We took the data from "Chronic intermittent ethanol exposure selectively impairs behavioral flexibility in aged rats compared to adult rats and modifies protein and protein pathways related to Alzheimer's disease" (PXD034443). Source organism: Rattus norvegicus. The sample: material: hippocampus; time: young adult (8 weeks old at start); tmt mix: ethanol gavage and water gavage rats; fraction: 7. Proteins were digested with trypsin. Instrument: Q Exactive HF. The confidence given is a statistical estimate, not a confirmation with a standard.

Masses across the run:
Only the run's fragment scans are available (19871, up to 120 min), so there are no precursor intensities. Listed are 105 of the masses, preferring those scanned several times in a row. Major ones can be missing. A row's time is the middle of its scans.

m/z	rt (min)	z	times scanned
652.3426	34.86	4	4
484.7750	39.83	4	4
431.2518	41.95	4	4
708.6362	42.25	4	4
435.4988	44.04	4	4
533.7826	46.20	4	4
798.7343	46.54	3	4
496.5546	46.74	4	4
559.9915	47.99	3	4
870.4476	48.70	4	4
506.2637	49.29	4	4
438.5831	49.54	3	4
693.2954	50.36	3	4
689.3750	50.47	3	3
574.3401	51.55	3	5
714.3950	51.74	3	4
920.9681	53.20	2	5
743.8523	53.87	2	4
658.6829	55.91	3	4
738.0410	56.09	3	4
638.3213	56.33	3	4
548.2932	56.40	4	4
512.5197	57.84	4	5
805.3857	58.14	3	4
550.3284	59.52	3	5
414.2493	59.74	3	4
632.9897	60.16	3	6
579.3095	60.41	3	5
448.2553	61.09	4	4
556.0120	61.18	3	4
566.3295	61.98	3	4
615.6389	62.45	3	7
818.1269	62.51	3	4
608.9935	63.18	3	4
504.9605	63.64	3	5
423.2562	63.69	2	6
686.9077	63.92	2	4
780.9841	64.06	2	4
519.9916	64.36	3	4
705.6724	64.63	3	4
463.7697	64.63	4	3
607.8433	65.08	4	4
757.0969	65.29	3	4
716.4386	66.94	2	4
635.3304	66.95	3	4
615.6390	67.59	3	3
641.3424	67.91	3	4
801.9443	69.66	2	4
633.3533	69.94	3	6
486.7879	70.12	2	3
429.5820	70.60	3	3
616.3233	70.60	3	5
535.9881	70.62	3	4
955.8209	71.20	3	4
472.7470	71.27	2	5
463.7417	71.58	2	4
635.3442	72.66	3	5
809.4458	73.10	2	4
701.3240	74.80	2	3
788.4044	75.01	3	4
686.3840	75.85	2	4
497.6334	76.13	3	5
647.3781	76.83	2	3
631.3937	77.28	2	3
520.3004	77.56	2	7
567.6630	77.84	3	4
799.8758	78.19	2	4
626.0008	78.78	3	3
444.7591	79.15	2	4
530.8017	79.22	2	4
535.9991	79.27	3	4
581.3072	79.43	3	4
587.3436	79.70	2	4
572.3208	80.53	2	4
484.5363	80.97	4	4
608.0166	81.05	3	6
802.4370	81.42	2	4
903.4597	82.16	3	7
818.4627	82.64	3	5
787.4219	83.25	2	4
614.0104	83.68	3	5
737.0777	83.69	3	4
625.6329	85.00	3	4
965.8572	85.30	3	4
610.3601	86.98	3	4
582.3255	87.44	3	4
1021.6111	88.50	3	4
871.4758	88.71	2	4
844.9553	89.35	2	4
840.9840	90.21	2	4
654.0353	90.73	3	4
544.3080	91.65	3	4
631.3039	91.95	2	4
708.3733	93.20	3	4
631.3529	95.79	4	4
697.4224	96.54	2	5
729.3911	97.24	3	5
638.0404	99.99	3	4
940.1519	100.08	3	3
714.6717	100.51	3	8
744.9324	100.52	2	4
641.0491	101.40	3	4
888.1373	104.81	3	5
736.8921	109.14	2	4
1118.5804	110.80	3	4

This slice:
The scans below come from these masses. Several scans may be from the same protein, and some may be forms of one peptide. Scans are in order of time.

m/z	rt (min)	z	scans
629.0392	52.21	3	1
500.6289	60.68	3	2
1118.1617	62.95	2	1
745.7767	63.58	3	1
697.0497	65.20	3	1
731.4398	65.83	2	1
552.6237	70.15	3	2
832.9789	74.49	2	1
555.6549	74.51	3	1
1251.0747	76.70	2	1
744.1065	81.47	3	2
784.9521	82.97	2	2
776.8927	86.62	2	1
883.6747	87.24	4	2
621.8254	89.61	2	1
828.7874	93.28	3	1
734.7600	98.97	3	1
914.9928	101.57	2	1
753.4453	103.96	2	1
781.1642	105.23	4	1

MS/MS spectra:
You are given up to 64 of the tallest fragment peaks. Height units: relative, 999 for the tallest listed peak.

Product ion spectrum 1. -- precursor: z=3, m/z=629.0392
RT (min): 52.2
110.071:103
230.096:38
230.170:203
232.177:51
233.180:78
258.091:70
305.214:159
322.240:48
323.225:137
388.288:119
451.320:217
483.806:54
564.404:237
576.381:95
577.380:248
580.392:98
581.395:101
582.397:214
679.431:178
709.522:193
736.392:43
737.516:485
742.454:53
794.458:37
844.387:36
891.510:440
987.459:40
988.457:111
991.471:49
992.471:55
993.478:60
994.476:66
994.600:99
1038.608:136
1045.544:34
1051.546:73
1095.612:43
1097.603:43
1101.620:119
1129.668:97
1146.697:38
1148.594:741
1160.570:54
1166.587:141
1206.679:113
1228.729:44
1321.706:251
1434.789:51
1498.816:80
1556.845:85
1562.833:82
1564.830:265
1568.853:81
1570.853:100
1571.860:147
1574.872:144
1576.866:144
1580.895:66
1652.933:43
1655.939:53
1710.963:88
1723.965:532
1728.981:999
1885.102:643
Annotation: 1148.594 (y7), 1885.102 (precursor), 737.516 (b1), 891.510 (y5), 1321.706 (b6), 564.404 (y2), 451.320 (y1), 709.522 (a1), 679.431 (y3), 305.214 (cleaved tag), 1206.679 (b5), 994.600 (b3), 1051.546 (y6), 1434.789 (b7), 794.458 (y4)
ID: (+304.21)-K(+304.21)PC(+57.02)PDDLK(+304.21)
Match confidence: 0.99

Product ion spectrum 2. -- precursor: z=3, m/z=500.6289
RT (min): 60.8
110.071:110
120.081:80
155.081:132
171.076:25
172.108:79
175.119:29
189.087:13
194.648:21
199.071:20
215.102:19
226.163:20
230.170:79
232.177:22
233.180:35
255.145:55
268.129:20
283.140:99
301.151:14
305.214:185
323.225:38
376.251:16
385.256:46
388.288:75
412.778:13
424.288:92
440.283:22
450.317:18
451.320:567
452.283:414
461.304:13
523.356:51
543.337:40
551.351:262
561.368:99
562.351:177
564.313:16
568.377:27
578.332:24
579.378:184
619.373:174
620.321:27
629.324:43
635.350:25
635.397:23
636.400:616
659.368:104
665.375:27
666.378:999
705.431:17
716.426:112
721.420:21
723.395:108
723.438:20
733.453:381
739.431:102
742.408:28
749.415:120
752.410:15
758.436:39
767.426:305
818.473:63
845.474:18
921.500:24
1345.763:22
Annotation: 666.378 (b3), 636.400 (y3), 451.320 (y1), 452.283 (b1), 733.453 (y4), 767.426 (b4), 551.351 (b2), 305.214 (cleaved tag), 579.378 (y2), 562.351 (y2-NH3), 619.373 (y3-NH3), 155.081 (PG internal), 749.415 (b4-H2O), 716.426 (y4-NH3), 739.431 (a4), 561.368 (y2-H2O), 283.140 (PGQ internal), 424.288 (a1), 120.081 (imm. F), 523.356 (a2), 921.500 (b6), 226.163 (y1++), 215.102 (VD internal)
ID: (+304.21)-FVDTPGQK(+304.21)
Match confidence: 0.99

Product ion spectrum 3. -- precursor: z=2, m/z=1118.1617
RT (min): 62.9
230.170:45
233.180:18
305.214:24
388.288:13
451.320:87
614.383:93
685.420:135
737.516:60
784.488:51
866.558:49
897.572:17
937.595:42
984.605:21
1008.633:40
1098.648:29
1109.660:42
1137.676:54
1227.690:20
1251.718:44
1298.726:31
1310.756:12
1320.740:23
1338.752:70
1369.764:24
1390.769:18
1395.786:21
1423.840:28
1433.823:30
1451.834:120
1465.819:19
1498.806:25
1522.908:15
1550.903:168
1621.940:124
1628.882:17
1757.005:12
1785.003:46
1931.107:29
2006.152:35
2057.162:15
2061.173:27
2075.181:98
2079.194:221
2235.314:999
Annotation: 2235.314 (precursor), 1550.903 (b9), 685.420 (y3), 1621.940 (b10), 1451.834 (b8), 614.383 (y2), 451.320 (y1), 1338.752 (b7), 737.516 (b1), 1137.676 (b5), 784.488 (y4), 866.558 (b2), 1785.003 (b11), 1251.718 (b6), 937.595 (b3), 1008.633 (b4), 1298.726 (y9), 1433.823 (b8-H2O), 1098.648 (y7), 1423.840 (a8), 1498.806 (y11), 1369.764 (y10), 305.214 (cleaved tag), 1320.740 (b7-H2O), 984.605 (y6), 1227.690 (y8), 897.572 (y5), 1522.908 (a9), 1310.756 (a7), 1757.005 (a11)
ID: (+304.21)-K(+304.21)EAAENSLVAYK(+304.21)
Match confidence: 0.99

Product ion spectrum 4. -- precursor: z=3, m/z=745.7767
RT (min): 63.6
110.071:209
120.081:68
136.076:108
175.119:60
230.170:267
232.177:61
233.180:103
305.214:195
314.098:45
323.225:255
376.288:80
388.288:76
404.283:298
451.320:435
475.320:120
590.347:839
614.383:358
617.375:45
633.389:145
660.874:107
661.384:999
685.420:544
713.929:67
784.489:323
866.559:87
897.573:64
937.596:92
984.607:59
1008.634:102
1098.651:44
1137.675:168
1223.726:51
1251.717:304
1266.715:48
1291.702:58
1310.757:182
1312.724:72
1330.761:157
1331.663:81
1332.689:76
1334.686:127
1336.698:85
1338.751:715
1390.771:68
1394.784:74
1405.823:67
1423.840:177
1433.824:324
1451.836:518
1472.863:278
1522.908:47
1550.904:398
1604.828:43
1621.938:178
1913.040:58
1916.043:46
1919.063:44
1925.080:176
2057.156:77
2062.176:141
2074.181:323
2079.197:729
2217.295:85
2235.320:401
The same neutral mass as scan 3, at another charge. The peaks in common include that scan's b10, y1, y2, y3, y4, y5, y6 and y7.
Annotation: 1338.751 (b7), 685.420 (y3), 1451.836 (b8), 451.320 (y1), 2235.320 (precursor), 1550.904 (b9), 614.383 (y2), 1433.824 (b8-H2O), 784.489 (y4), 1251.717 (b6), 305.214 (cleaved tag), 1310.757 (a7), 1621.938 (b10), 1423.840 (a8), 1137.675 (b5), 136.076 (imm. Y), 660.874 (b7-H2O++), 1008.634 (b4), 937.596 (b3), 866.559 (b2), 897.573 (y5), 984.607 (y6), 1223.726 (a6), 1522.908 (a9), 1098.651 (y7)
ID: (+304.21)-K(+304.21)EAAENSLVAYK(+304.21)
Match confidence: 0.99

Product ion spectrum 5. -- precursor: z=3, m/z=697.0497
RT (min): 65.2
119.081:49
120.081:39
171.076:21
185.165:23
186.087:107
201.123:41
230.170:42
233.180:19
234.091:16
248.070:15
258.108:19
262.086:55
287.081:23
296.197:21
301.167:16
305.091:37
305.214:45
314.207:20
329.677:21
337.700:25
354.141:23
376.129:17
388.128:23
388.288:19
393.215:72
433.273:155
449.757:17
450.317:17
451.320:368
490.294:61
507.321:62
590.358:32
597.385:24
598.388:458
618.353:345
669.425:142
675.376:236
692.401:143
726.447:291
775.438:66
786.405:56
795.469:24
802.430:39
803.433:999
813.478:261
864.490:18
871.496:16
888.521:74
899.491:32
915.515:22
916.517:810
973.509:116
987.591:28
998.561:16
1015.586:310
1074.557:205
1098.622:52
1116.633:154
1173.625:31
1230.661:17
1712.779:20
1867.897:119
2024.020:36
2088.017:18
Annotation: 803.433 (b5), 916.517 (b6), 598.388 (y2), 451.320 (y1), 618.353 (b3), 1015.586 (b7), 726.447 (y4), 813.478 (y5), 675.376 (b4), 1074.557 (y7), 433.273 (b1), 1116.633 (b8), 669.425 (y3), 973.509 (y6), 186.087 (GQ internal), 888.521 (a6), 775.438 (a5), 490.294 (b2), 786.405 (b5-NH3), 262.086 (TC(+57.02) internal), 1098.622 (b8-H2O), 305.214 (cleaved tag), 201.123 (VT internal), 120.081 (imm. F), 305.091 (C(+57.02)SG internal), 590.358 (a3), 899.491 (b6-NH3), 1173.625 (y8), 987.591 (a7), 795.469 (y5-H2O), 287.081 (C(+57.02)SG-H2O internal), 296.197 (LVT-H2O internal), 314.207 (LVT internal), 376.129 (C(+57.02)SGA internal), 234.091 (TC(+57.02)-CO internal), 998.561 (b7-NH3), 248.070 (C(+57.02)S internal)
ID: (+304.21)-QGQGQLVTC(+57.02)SGAFK(+304.21)
Match confidence: 0.99

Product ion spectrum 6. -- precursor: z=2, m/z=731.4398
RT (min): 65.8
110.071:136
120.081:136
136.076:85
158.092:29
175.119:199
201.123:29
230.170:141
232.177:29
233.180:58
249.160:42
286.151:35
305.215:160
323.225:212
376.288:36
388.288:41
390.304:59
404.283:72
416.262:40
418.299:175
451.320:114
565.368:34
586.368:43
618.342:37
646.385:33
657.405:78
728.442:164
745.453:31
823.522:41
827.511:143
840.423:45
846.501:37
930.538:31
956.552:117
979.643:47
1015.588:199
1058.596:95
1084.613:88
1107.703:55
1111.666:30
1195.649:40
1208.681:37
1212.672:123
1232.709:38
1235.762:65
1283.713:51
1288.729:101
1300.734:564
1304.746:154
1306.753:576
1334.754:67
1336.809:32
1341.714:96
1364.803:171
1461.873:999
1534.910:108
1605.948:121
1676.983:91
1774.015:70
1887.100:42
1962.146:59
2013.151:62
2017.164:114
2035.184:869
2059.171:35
Annotation: 1461.873 (precursor), 175.119 (y1), 305.215 (cleaved tag), 1058.596 (y9), 404.283 (b1), 416.262 (y3), 846.501 (b5), 376.288 (a1), 646.385 (b3), 930.538 (y8), 745.453 (b4), 158.092 (y1-NH3)
ID: (+304.21)-VQNVTISQLR
Match confidence: 0.90

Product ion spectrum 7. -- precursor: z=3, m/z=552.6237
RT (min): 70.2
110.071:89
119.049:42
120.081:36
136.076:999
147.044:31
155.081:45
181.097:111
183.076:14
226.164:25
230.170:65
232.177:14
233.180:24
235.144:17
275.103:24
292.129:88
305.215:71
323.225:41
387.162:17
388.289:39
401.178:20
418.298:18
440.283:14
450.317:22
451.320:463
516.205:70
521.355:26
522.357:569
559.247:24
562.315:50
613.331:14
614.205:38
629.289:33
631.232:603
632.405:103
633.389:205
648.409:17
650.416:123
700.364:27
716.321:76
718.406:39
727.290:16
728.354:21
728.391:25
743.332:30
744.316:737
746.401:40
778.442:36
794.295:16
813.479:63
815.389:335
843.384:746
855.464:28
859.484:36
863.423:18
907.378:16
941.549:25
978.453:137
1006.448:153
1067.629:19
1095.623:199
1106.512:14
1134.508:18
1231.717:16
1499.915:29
Annotation: 136.076 (imm. Y), 843.384 (b7), 744.316 (b6), 631.232 (b5), 522.357 (y2), 451.320 (y1), 815.389 (a7), 633.389 (y3-NH3), 1006.448 (b8), 978.453 (a8), 650.416 (y3), 632.405 (y3-H2O), 292.129 (YQ internal), 716.321 (a6), 305.215 (cleaved tag), 516.205 (b4), 813.479 (y4), 562.315 (y7-NH3++), 614.205 (b5-NH3), 226.164 (y1++), 559.247 (b9-NH3++), 401.178 (DRE internal), 1134.508 (b9), 387.162 (b3), 727.290 (b6-NH3), 1106.512 (a9)
ID: DDREDLVYQAK(+304.21)
Match confidence: 0.99

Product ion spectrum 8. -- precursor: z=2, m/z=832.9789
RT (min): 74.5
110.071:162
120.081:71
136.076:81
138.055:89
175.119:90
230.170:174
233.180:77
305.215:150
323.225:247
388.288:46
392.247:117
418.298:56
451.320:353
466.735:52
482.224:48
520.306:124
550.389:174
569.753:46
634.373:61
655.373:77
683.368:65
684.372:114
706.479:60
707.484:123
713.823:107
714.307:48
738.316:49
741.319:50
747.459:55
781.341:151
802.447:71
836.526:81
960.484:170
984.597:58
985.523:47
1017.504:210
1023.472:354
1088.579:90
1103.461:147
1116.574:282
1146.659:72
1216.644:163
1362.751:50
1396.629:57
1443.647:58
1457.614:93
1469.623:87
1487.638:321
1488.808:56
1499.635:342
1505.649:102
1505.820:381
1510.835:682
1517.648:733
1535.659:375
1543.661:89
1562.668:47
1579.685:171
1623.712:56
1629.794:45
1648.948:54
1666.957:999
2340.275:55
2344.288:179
Annotation: 451.320 (y1), 550.389 (y2), 305.215 (cleaved tag), 520.306 (b2), 392.247 (b1), 136.076 (imm. Y), 655.373 (a3), 120.081 (imm. F), 683.368 (b3), 706.479 (y4)
ID: (+304.21)-SQYFEGVVK(+304.21)
Match confidence: 0.90

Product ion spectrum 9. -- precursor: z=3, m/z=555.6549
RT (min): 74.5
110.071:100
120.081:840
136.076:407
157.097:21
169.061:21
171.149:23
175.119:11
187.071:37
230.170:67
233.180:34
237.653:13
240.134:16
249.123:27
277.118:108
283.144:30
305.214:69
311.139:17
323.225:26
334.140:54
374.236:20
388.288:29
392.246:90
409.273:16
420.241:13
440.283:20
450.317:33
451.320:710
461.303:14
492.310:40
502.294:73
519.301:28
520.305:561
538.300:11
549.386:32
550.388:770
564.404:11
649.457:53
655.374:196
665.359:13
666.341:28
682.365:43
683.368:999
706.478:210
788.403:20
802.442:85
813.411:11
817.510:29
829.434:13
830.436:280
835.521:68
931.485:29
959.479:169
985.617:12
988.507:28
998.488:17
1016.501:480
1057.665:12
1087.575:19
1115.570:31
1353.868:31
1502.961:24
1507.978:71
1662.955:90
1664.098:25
The same neutral mass as scan 8, at another charge and at about the same time. The peaks in common include scan 8's b1, b2, b3, y1, y2 and y4.
Annotation: 683.368 (b3), 120.081 (imm. F), 550.388 (y2), 451.320 (y1), 520.305 (b2), 1016.501 (b6), 136.076 (imm. Y), 830.436 (b4), 706.478 (y4), 655.374 (a3), 959.479 (b5), 277.118 (FE internal), 392.246 (b1), 802.442 (a4), 502.294 (b2-H2O), 305.214 (cleaved tag), 835.521 (y5), 334.140 (FEG internal), 649.457 (y3), 492.310 (a2), 187.071 (EG internal), 1115.570 (b7), 283.144 (YF-CO internal), 817.510 (y5-H2O), 931.485 (a5), 666.341 (b3-NH3), 988.507 (a6), 249.123 (FE-CO internal), 169.061 (EG-H2O internal), 157.097 (GV internal), 1087.575 (a7), 311.139 (YF internal), 998.488 (b6-H2O), 665.359 (b3-H2O), 813.411 (b4-NH3)
ID: (+304.21)-SQYFEGVVK(+304.21)
Match confidence: 0.99

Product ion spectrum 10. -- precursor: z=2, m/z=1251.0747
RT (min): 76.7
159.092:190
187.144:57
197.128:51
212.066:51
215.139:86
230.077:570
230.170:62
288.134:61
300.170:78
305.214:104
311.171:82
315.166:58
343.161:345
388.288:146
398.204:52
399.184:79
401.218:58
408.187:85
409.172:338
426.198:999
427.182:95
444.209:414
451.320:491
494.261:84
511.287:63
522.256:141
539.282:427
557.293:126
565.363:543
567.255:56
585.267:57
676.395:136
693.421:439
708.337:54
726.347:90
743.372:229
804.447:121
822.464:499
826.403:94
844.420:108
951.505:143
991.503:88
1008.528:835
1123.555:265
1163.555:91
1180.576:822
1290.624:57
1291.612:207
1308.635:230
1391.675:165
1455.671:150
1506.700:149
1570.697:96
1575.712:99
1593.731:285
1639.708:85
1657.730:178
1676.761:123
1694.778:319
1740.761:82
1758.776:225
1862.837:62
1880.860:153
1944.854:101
Annotation: 426.198 (b4-H2O), 1008.528 (y6), 1180.576 (y8), 230.077 (b2), 565.363 (y2), 822.464 (y4), 451.320 (y1), 693.421 (y3), 539.282 (b5-H2O), 444.209 (b4), 343.161 (b3), 1694.778 (y13-CH4SO), 1593.731 (y12-CH4SO), 1123.555 (y7), 1308.635 (y9), 743.372 (b6), 1758.776 (y13), 1291.612 (y9-NH3), 159.092 (imm. W), 1657.730 (y12), 1391.675 (y10-CH4SO), 1880.860 (y14-CH4SO), 1455.671 (y10), 1506.700 (y11-CH4SO), 951.505 (y5), 676.395 (y3-NH3), 557.293 (b5), 804.447 (y4-H2O), 844.420 (b7), 305.214 (cleaved tag), 1944.854 (y14), 1570.697 (y11), 427.182 (b4-NH3), 826.403 (b7-H2O), 1163.555 (y8-NH3), 726.347 (b6-NH3), 991.503 (y6-NH3), 215.139 (LT internal), 1639.708 (y12-H2O), 1740.761 (y13-H2O), 300.170 (LW internal), 288.134 (WT internal), 401.218 (TLW internal), 315.166 (a3), 187.144 (LT-CO internal), 1290.624 (y9-H2O), 197.128 (LT-H2O internal), 212.066 (b2-H2O)
ID: DNLTLWTSDM(+15.99)QGDGEEQNK(+304.21)
Match confidence: 0.99

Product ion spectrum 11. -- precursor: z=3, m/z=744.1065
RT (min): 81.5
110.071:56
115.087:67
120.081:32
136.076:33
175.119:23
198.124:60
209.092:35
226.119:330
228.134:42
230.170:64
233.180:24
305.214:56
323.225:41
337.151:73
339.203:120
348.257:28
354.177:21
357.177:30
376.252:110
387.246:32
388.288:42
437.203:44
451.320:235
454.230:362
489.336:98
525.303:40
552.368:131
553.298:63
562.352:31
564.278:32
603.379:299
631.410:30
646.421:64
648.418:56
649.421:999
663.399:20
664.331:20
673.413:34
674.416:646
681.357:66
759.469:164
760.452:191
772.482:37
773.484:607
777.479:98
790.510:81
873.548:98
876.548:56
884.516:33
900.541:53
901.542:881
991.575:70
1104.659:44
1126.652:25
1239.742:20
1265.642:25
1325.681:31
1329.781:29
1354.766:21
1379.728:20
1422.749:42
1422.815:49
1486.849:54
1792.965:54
Annotation: 649.421 (y3), 901.542 (b6), 674.416 (b4), 773.484 (b5), 454.230 (PQLD internal), 226.119 (QP internal), 603.379 (b3), 451.320 (y1), 760.452 (y4-NH3), 759.469 (y4-H2O), 552.368 (y2), 339.203 (PQL internal), 376.252 (b1), 873.548 (a6), 489.336 (b2), 777.479 (y4), 991.575 (y6), 681.357 (PQLDVQ internal), 646.421 (a4), 553.298 (PQLDV internal), 198.124 (QP-CO internal), 876.548 (y5), 305.214 (cleaved tag), 1104.659 (y7), 228.134 (LN internal), 884.516 (b6-NH3), 631.410 (y3-H2O), 357.177 (QLD internal), 1329.781 (y9), 348.257 (a1), 1126.652 (b8), 354.177 (QPQ internal), 1354.766 (b10), 1239.742 (b9)
ID: (+304.21)-ALNAVQPQLDVQPTK(+304.21)
Match confidence: 0.99

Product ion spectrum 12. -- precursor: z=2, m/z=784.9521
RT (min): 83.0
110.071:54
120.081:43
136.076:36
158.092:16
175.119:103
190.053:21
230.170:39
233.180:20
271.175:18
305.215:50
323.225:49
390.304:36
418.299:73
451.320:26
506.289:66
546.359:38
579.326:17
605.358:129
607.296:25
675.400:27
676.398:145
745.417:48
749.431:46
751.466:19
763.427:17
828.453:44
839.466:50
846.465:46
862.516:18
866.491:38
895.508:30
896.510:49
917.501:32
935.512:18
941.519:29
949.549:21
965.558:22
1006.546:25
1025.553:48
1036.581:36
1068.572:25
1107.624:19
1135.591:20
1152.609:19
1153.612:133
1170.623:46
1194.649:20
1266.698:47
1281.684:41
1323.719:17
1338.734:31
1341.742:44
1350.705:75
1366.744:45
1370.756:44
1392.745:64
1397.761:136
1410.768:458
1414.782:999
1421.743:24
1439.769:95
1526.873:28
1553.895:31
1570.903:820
Annotation: 175.119 (y1), 418.299 (b1), 305.215 (cleaved tag), 546.359 (b2), 136.076 (imm. Y), 390.304 (a1), 675.400 (b3), 271.175 (y2-NH3), 158.092 (y1-NH3)
ID: (+304.21)-LQEYTQTILR
Match confidence: 0.90

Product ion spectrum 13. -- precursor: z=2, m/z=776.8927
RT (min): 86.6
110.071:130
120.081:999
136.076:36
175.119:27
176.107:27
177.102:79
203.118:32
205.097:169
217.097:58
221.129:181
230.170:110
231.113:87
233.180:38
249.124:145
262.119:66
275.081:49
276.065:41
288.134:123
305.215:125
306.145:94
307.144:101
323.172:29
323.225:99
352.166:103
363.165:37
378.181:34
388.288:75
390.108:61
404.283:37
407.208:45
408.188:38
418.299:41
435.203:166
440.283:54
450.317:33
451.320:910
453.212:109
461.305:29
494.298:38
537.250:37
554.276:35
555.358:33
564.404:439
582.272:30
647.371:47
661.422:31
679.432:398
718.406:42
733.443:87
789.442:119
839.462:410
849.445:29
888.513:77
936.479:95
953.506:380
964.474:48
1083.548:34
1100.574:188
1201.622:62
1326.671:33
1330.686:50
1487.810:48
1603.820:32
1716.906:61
Annotation: 120.081 (imm. F), 451.320 (y1), 564.404 (y2), 839.462 (y4), 679.432 (y3), 953.506 (y5), 1100.574 (y6), 221.129 (FT-CO internal), 205.097 (b2), 435.203 (b4-H2O), 249.124 (FT internal), 305.215 (cleaved tag), 288.134 (GFT-H2O internal), 453.212 (b4), 352.166 (b3), 936.479 (y5-NH3), 306.145 (GFT internal), 231.113 (FT-H2O internal), 177.102 (a2), 262.119 (FN internal), 1201.622 (y7), 390.108 (NC(+57.02)D internal), 1330.686 (y8-H2O), 275.081 (NC(+57.02) internal), 276.065 (C(+57.02)D internal), 363.165 (TFN internal), 1083.548 (y6-NH3), 661.422 (y3-H2O), 582.272 (b5-H2O)
ID: FGFTFNC(+57.02)DIK(+304.21)
Match confidence: 0.99

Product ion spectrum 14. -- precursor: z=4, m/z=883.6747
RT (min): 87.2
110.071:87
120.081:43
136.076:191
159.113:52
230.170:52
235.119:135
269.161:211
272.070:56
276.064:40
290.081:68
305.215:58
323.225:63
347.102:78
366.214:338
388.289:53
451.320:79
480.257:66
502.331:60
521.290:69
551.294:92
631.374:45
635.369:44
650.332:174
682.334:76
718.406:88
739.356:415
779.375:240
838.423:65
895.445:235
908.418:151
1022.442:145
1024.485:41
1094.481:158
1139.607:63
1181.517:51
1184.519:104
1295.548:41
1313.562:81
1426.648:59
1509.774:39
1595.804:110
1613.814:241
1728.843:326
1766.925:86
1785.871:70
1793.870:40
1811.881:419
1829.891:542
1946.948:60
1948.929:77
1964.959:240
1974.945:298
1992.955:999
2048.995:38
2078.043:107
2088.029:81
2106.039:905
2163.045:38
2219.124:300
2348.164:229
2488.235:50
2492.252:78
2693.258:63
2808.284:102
Annotation: 1992.955 (b12), 2106.039 (b13), 1829.891 (b11), 1811.881 (b11-H2O), 739.356 (y7), 366.214 (y3), 1728.843 (b10), 2219.124 (b14), 1974.945 (b12-H2O), 1613.814 (b9), 779.375 (b4), 1964.959 (a12), 895.445 (y9), 2348.164 (b15), 269.161 (y2), 136.076 (imm. Y), 650.332 (b3), 1094.481 (b7), 908.418 (b5), 235.119 (PH internal), 1595.804 (b9-H2O), 2078.043 (a13), 1184.519 (y11), 551.294 (y5), 110.071 (imm. H), 1313.562 (y12), 2088.029 (b13-H2O), 347.102 (C(+57.02)EG internal), 682.334 (y6), 521.290 (b2), 290.081 (EC(+57.02) internal), 480.257 (y4), 838.423 (y8), 1426.648 (y13), 305.215 (cleaved tag), 272.070 (EC(+57.02)-H2O internal), 1181.517 (b8), 635.369 (SK(+304.21)D internal), 1024.485 (y10), 1295.548 (y12-H2O)
ID: (+304.21)-SEEEEDASK(+304.21)DTYIIEC(+57.02)EGVGMANPHL
Match confidence: 0.99

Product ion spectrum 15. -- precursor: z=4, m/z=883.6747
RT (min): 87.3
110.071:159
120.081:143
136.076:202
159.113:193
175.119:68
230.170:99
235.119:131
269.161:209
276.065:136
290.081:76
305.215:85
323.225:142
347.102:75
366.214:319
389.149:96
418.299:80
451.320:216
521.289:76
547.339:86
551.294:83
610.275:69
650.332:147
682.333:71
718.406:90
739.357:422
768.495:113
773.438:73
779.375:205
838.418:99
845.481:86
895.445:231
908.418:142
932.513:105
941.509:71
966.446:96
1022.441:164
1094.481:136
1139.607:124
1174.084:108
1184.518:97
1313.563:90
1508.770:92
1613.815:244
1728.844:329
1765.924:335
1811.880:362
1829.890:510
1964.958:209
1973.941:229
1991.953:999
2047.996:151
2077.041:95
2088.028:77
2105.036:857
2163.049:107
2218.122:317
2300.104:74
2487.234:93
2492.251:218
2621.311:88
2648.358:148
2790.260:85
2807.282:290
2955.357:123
The same precursor as scan 14 and at about the same time. Recurring here: scan 14's y3, y5, y6, y7, y8, y9, y11 and y12.
Annotation: 1829.890 (b11), 739.357 (y7), 1811.880 (b11-H2O), 1728.844 (b10), 366.214 (y3), 1613.815 (b9), 895.445 (y9), 269.161 (y2), 779.375 (b4), 136.076 (imm. Y), 110.071 (imm. H), 650.332 (b3), 908.418 (b5), 1094.481 (b7), 838.418 (y8), 1184.518 (y11), 1313.563 (y12), 305.215 (cleaved tag), 551.294 (y5), 2088.028 (b13-H2O), 521.289 (b2), 347.102 (C(+57.02)EG internal), 682.333 (y6)
ID: (+304.21)-SEEEEDASK(+304.21)DTYIIEC(+57.02)EGVGMANPHL
Match confidence: 0.99

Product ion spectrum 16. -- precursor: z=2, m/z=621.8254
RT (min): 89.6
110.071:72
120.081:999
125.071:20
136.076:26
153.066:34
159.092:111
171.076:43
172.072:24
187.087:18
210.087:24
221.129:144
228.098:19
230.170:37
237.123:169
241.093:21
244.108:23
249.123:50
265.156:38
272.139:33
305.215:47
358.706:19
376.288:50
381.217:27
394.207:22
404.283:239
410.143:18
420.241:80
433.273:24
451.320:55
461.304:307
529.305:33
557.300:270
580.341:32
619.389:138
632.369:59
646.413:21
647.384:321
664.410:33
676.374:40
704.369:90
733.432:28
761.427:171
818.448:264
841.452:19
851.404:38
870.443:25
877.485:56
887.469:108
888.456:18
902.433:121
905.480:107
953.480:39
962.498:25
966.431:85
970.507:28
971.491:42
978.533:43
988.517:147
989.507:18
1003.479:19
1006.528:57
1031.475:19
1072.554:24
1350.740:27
Annotation: 120.081 (imm. F), 647.384 (b3), 461.304 (b2), 818.448 (b5), 404.283 (b1), 761.427 (b4), 237.123 (y2), 988.517 (b7-H2O), 221.129 (TF-CO internal), 619.389 (a3), 159.092 (imm. W), 887.469 (b6-H2O), 905.480 (b6), 1006.528 (b7), 877.485 (a6), 249.123 (TF internal), 376.288 (a1), 305.215 (cleaved tag), 978.533 (a7), 733.432 (a4), 172.072 (NG internal), 244.108 (GW internal), 888.456 (b6-NH3), 989.507 (b7-NH3)
ID: (+304.21)-VGWNGSTFA
Match confidence: 0.99

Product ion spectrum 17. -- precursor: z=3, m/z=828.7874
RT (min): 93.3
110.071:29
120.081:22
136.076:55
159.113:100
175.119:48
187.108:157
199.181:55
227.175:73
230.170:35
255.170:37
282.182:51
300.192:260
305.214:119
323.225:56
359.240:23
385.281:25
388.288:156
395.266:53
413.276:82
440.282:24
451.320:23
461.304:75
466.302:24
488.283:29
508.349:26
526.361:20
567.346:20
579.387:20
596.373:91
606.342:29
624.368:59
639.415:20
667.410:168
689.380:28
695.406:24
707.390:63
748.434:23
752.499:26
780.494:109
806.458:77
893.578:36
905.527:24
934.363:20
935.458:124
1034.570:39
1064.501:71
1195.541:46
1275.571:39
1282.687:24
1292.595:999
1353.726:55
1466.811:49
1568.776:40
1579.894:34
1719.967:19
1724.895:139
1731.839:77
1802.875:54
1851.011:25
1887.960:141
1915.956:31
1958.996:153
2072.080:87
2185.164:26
Annotation: 1292.595 (y11), 300.192 (b3), 667.410 (AYK(+304.21) internal), 187.108 (b2), 1958.996 (y14), 1887.960 (y13), 1724.895 (y12), 935.458 (y8), 305.214 (cleaved tag), 780.494 (LAYK(+304.21) internal), 159.113 (a2), 596.373 (YK(+304.21) internal), 2072.080 (y15), 413.276 (b4), 227.175 (LL internal), 1064.501 (y9), 199.181 (LL-CO internal), 136.076 (imm. Y), 395.266 (b4-H2O), 282.182 (b3-H2O), 175.119 (y1), 1195.541 (y10), 1275.571 (y11-NH3), 488.283 (y4), 2185.164 (y16), 508.349 (b5-H2O), 1851.011 (b14-NH3), 385.281 (a4), 359.240 (y3), 120.081 (imm. F), 526.361 (b5), 579.387 (b6-H2O)
ID: SVLLLAYK(+304.21)PMEGNFEEIAR
Match confidence: 0.99

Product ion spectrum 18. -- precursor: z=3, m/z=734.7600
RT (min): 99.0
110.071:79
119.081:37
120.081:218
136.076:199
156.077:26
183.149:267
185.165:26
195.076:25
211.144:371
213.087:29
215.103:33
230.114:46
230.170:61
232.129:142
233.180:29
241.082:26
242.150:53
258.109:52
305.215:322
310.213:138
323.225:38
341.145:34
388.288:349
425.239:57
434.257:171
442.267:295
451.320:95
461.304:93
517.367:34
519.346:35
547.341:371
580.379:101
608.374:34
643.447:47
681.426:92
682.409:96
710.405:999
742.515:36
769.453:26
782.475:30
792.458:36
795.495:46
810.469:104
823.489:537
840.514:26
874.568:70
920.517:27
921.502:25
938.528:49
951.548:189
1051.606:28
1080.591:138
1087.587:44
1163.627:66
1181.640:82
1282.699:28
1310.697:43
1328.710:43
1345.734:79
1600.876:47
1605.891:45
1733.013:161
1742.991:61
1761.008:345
Annotation: 710.405 (b3), 823.489 (b4), 211.144 (PL internal), 547.341 (b2), 1761.008 (b9), 305.215 (cleaved tag), 442.267 (y4), 183.149 (PL-CO internal), 120.081 (imm. F), 136.076 (imm. Y), 951.548 (b5), 434.257 (b1), 1733.013 (a9), 232.129 (y2), 1080.591 (b6), 310.213 (PLV internal), 810.469 (ETFK(+304.21) internal), 580.379 (FK(+304.21) internal), 682.409 (a3), 681.426 (TFK(+304.21) internal), 1181.640 (b7), 874.568 (y5), 1163.627 (b7-H2O), 1742.991 (b9-H2O), 425.239 (y4-NH3), 242.150 (LQ internal), 258.109 (QE internal), 643.447 (K(+304.21)PL internal), 230.114 (QE-CO internal), 795.495 (a4), 1310.697 (b8-H2O), 1328.710 (b8), 742.515 (K(+304.21)PLV internal), 519.346 (a2), 215.103 (y2-NH3)
ID: (+304.21)-ELYLQETFK(+304.21)PLVN
Match confidence: 0.99

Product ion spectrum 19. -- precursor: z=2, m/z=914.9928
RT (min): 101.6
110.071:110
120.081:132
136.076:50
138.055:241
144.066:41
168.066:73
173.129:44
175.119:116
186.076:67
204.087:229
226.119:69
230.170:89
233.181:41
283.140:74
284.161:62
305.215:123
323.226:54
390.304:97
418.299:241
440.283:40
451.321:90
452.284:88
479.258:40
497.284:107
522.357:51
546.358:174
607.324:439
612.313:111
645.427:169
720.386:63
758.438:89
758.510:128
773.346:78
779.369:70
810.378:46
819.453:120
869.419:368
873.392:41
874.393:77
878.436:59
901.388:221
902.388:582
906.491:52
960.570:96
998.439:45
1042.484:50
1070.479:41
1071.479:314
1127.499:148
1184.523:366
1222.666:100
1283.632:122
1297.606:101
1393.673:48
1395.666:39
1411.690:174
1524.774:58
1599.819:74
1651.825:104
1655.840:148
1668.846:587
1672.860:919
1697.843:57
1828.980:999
Annotation: 1828.980 (precursor), 607.324 (y5), 869.419 (y7), 1071.479 (y9), 418.299 (b1), 546.358 (b2), 1411.690 (y12), 645.427 (b3), 120.081 (imm. F), 758.510 (b4), 305.215 (cleaved tag), 1283.632 (y11), 175.119 (y1), 1222.666 (b8), 390.304 (a1), 960.570 (b6), 1393.673 (y12-H2O)
ID: (+304.21)-LQVISDFDMTLSR
Match confidence: 0.99

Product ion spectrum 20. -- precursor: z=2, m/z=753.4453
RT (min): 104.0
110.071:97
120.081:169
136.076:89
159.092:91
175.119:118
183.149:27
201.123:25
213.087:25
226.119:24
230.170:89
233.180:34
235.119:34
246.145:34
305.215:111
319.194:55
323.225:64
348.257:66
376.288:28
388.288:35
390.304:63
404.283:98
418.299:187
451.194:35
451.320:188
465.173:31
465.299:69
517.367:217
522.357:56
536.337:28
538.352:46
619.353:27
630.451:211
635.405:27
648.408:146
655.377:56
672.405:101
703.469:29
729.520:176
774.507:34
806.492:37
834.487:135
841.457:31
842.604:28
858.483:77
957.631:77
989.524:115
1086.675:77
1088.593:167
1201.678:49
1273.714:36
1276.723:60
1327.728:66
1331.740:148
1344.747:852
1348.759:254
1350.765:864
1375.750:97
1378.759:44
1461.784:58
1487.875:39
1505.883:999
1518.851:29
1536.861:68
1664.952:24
Annotation: 1505.883 (precursor), 517.367 (b2), 418.299 (b1), 1088.593 (y9), 648.408 (b3), 834.487 (b4), 175.119 (y1), 989.524 (y8), 305.215 (cleaved tag), 672.405 (y6), 159.092 (imm. W), 858.483 (y7), 390.304 (a1), 655.377 (y6-NH3), 806.492 (a4), 841.457 (y7-NH3)
ID: (+304.21)-LVMWPLSSLR
Match confidence: 0.99

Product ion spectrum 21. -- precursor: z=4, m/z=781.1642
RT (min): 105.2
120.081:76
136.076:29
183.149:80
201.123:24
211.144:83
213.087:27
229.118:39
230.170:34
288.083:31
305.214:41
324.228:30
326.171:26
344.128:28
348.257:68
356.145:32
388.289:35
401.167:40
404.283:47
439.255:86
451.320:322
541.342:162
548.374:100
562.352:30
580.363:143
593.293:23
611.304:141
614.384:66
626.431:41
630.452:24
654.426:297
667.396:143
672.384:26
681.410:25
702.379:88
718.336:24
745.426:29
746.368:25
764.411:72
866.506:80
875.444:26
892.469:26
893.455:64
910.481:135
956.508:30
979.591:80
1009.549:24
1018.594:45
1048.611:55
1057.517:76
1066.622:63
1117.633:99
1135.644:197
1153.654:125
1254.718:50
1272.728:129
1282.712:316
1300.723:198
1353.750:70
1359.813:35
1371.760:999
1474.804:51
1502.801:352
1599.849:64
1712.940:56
Annotation: 1371.760 (b10), 1502.801 (b11), 451.320 (y1), 1282.712 (b9-H2O), 654.426 (b3), 1300.723 (b9), 1135.644 (b8-H2O), 541.342 (b2), 580.363 (y2), 667.396 (y3), 611.304 (PLLDGD internal), 910.481 (y5), 1272.728 (a9), 1153.654 (b8), 439.255 (IPDL internal), 211.144 (IP internal), 979.591 (b6), 866.506 (b5), 183.149 (IP-CO internal), 120.081 (imm. F), 764.411 (y4-NH3), 1353.750 (b10-H2O), 1599.849 (b12), 893.455 (y5-NH3), 1066.622 (b7), 1712.940 (b13), 1048.611 (b7-H2O), 1474.804 (a11), 404.283 (b1), 305.214 (cleaved tag), 626.431 (a3), 401.167 (LDGD internal), 229.118 (DL internal), 288.083 (DGD internal), 324.228 (PLL internal), 562.352 (y2-H2O), 213.087 (PD internal), 892.469 (y5-H2O), 326.171 (IPD internal), 1009.549 (y6), 201.123 (LS internal)
ID: (+304.21)-VHIPDLSSFAMPLLDGDVENSEK(+304.21)
Match confidence: 0.99

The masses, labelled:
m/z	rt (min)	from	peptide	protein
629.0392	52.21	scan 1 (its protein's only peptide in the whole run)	(+304.21)-K(+304.21)PC(+57.02)PDDLK(+304.21)	Il6st (rests on one peptide)
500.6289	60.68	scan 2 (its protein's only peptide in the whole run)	(+304.21)-FVDTPGQK(+304.21)	Ssb (rests on one peptide)
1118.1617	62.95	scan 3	(+304.21)-K(+304.21)EAAENSLVAYK(+304.21)	Ywhae
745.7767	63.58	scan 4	(+304.21)-K(+304.21)EAAENSLVAYK(+304.21)	Ywhae
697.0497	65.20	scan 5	(+304.21)-QGQGQLVTC(+57.02)SGAFK(+304.21)	Ddb1
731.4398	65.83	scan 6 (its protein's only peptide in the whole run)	(+304.21)-VQNVTISQLR	Engase (rests on one peptide)
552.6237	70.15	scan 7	DDREDLVYQAK(+304.21)	Ywhae
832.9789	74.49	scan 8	(+304.21)-SQYFEGVVK(+304.21)	Prkag2
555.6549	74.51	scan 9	(+304.21)-SQYFEGVVK(+304.21)	Prkag2
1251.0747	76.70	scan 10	DNLTLWTSDM(+15.99)QGDGEEQNK(+304.21)	Ywhae
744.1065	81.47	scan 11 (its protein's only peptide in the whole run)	(+304.21)-ALNAVQPQLDVQPTK(+304.21)	Lipt1 (rests on one peptide)
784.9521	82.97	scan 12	(+304.21)-LQEYTQTILR	Calb2
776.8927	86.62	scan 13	FGFTFNC(+57.02)DIK(+304.21)	Rtca
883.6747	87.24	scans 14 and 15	(+304.21)-SEEEEDASK(+304.21)DTYIIEC(+57.02)EGVGMANPHL	Rtca
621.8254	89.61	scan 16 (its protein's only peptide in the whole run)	(+304.21)-VGWNGSTFA	Mif (rests on one peptide)
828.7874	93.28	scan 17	SVLLLAYK(+304.21)PMEGNFEEIAR	Ddb1
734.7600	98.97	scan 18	(+304.21)-ELYLQETFK(+304.21)PLVN	Prkag2
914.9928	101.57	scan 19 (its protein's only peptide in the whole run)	(+304.21)-LQVISDFDMTLSR	Nt5c3b (rests on one peptide)
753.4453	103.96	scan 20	(+304.21)-LVMWPLSSLR	Dok6
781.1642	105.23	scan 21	(+304.21)-VHIPDLSSFAMPLLDGDVENSEK(+304.21)	Prkag2

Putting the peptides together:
- Scans 3, 4, 7 and 10: 3 peptides of 14-3-3 protein epsilon (Ywhae, P62260). These scans cover residues 2-12, 142-153 and 226-244 of its 255 residues.
- Scans 5 and 17: 2 peptides of DNA damage-binding protein 1 (Ddb1, Q9ESW0). These scans cover residues 370-383 and 929-947 of its 1140 residues.
- Scans 8, 9, 18 and 21: 3 peptides of Protein kinase AMP-activated non-catalytic subunit gamma 2 (Prkag2, A0A140UHX4). These scans cover residues 35-57, 349-361 and 500-508 of its 567 residues.
- Scans 13, 14 and 15: 2 peptides of RNA 3'-terminal phosphate cyclase (Rtca, A0A8I6AF49). These scans cover residues 147-156 and 341-366 of its 366 residues.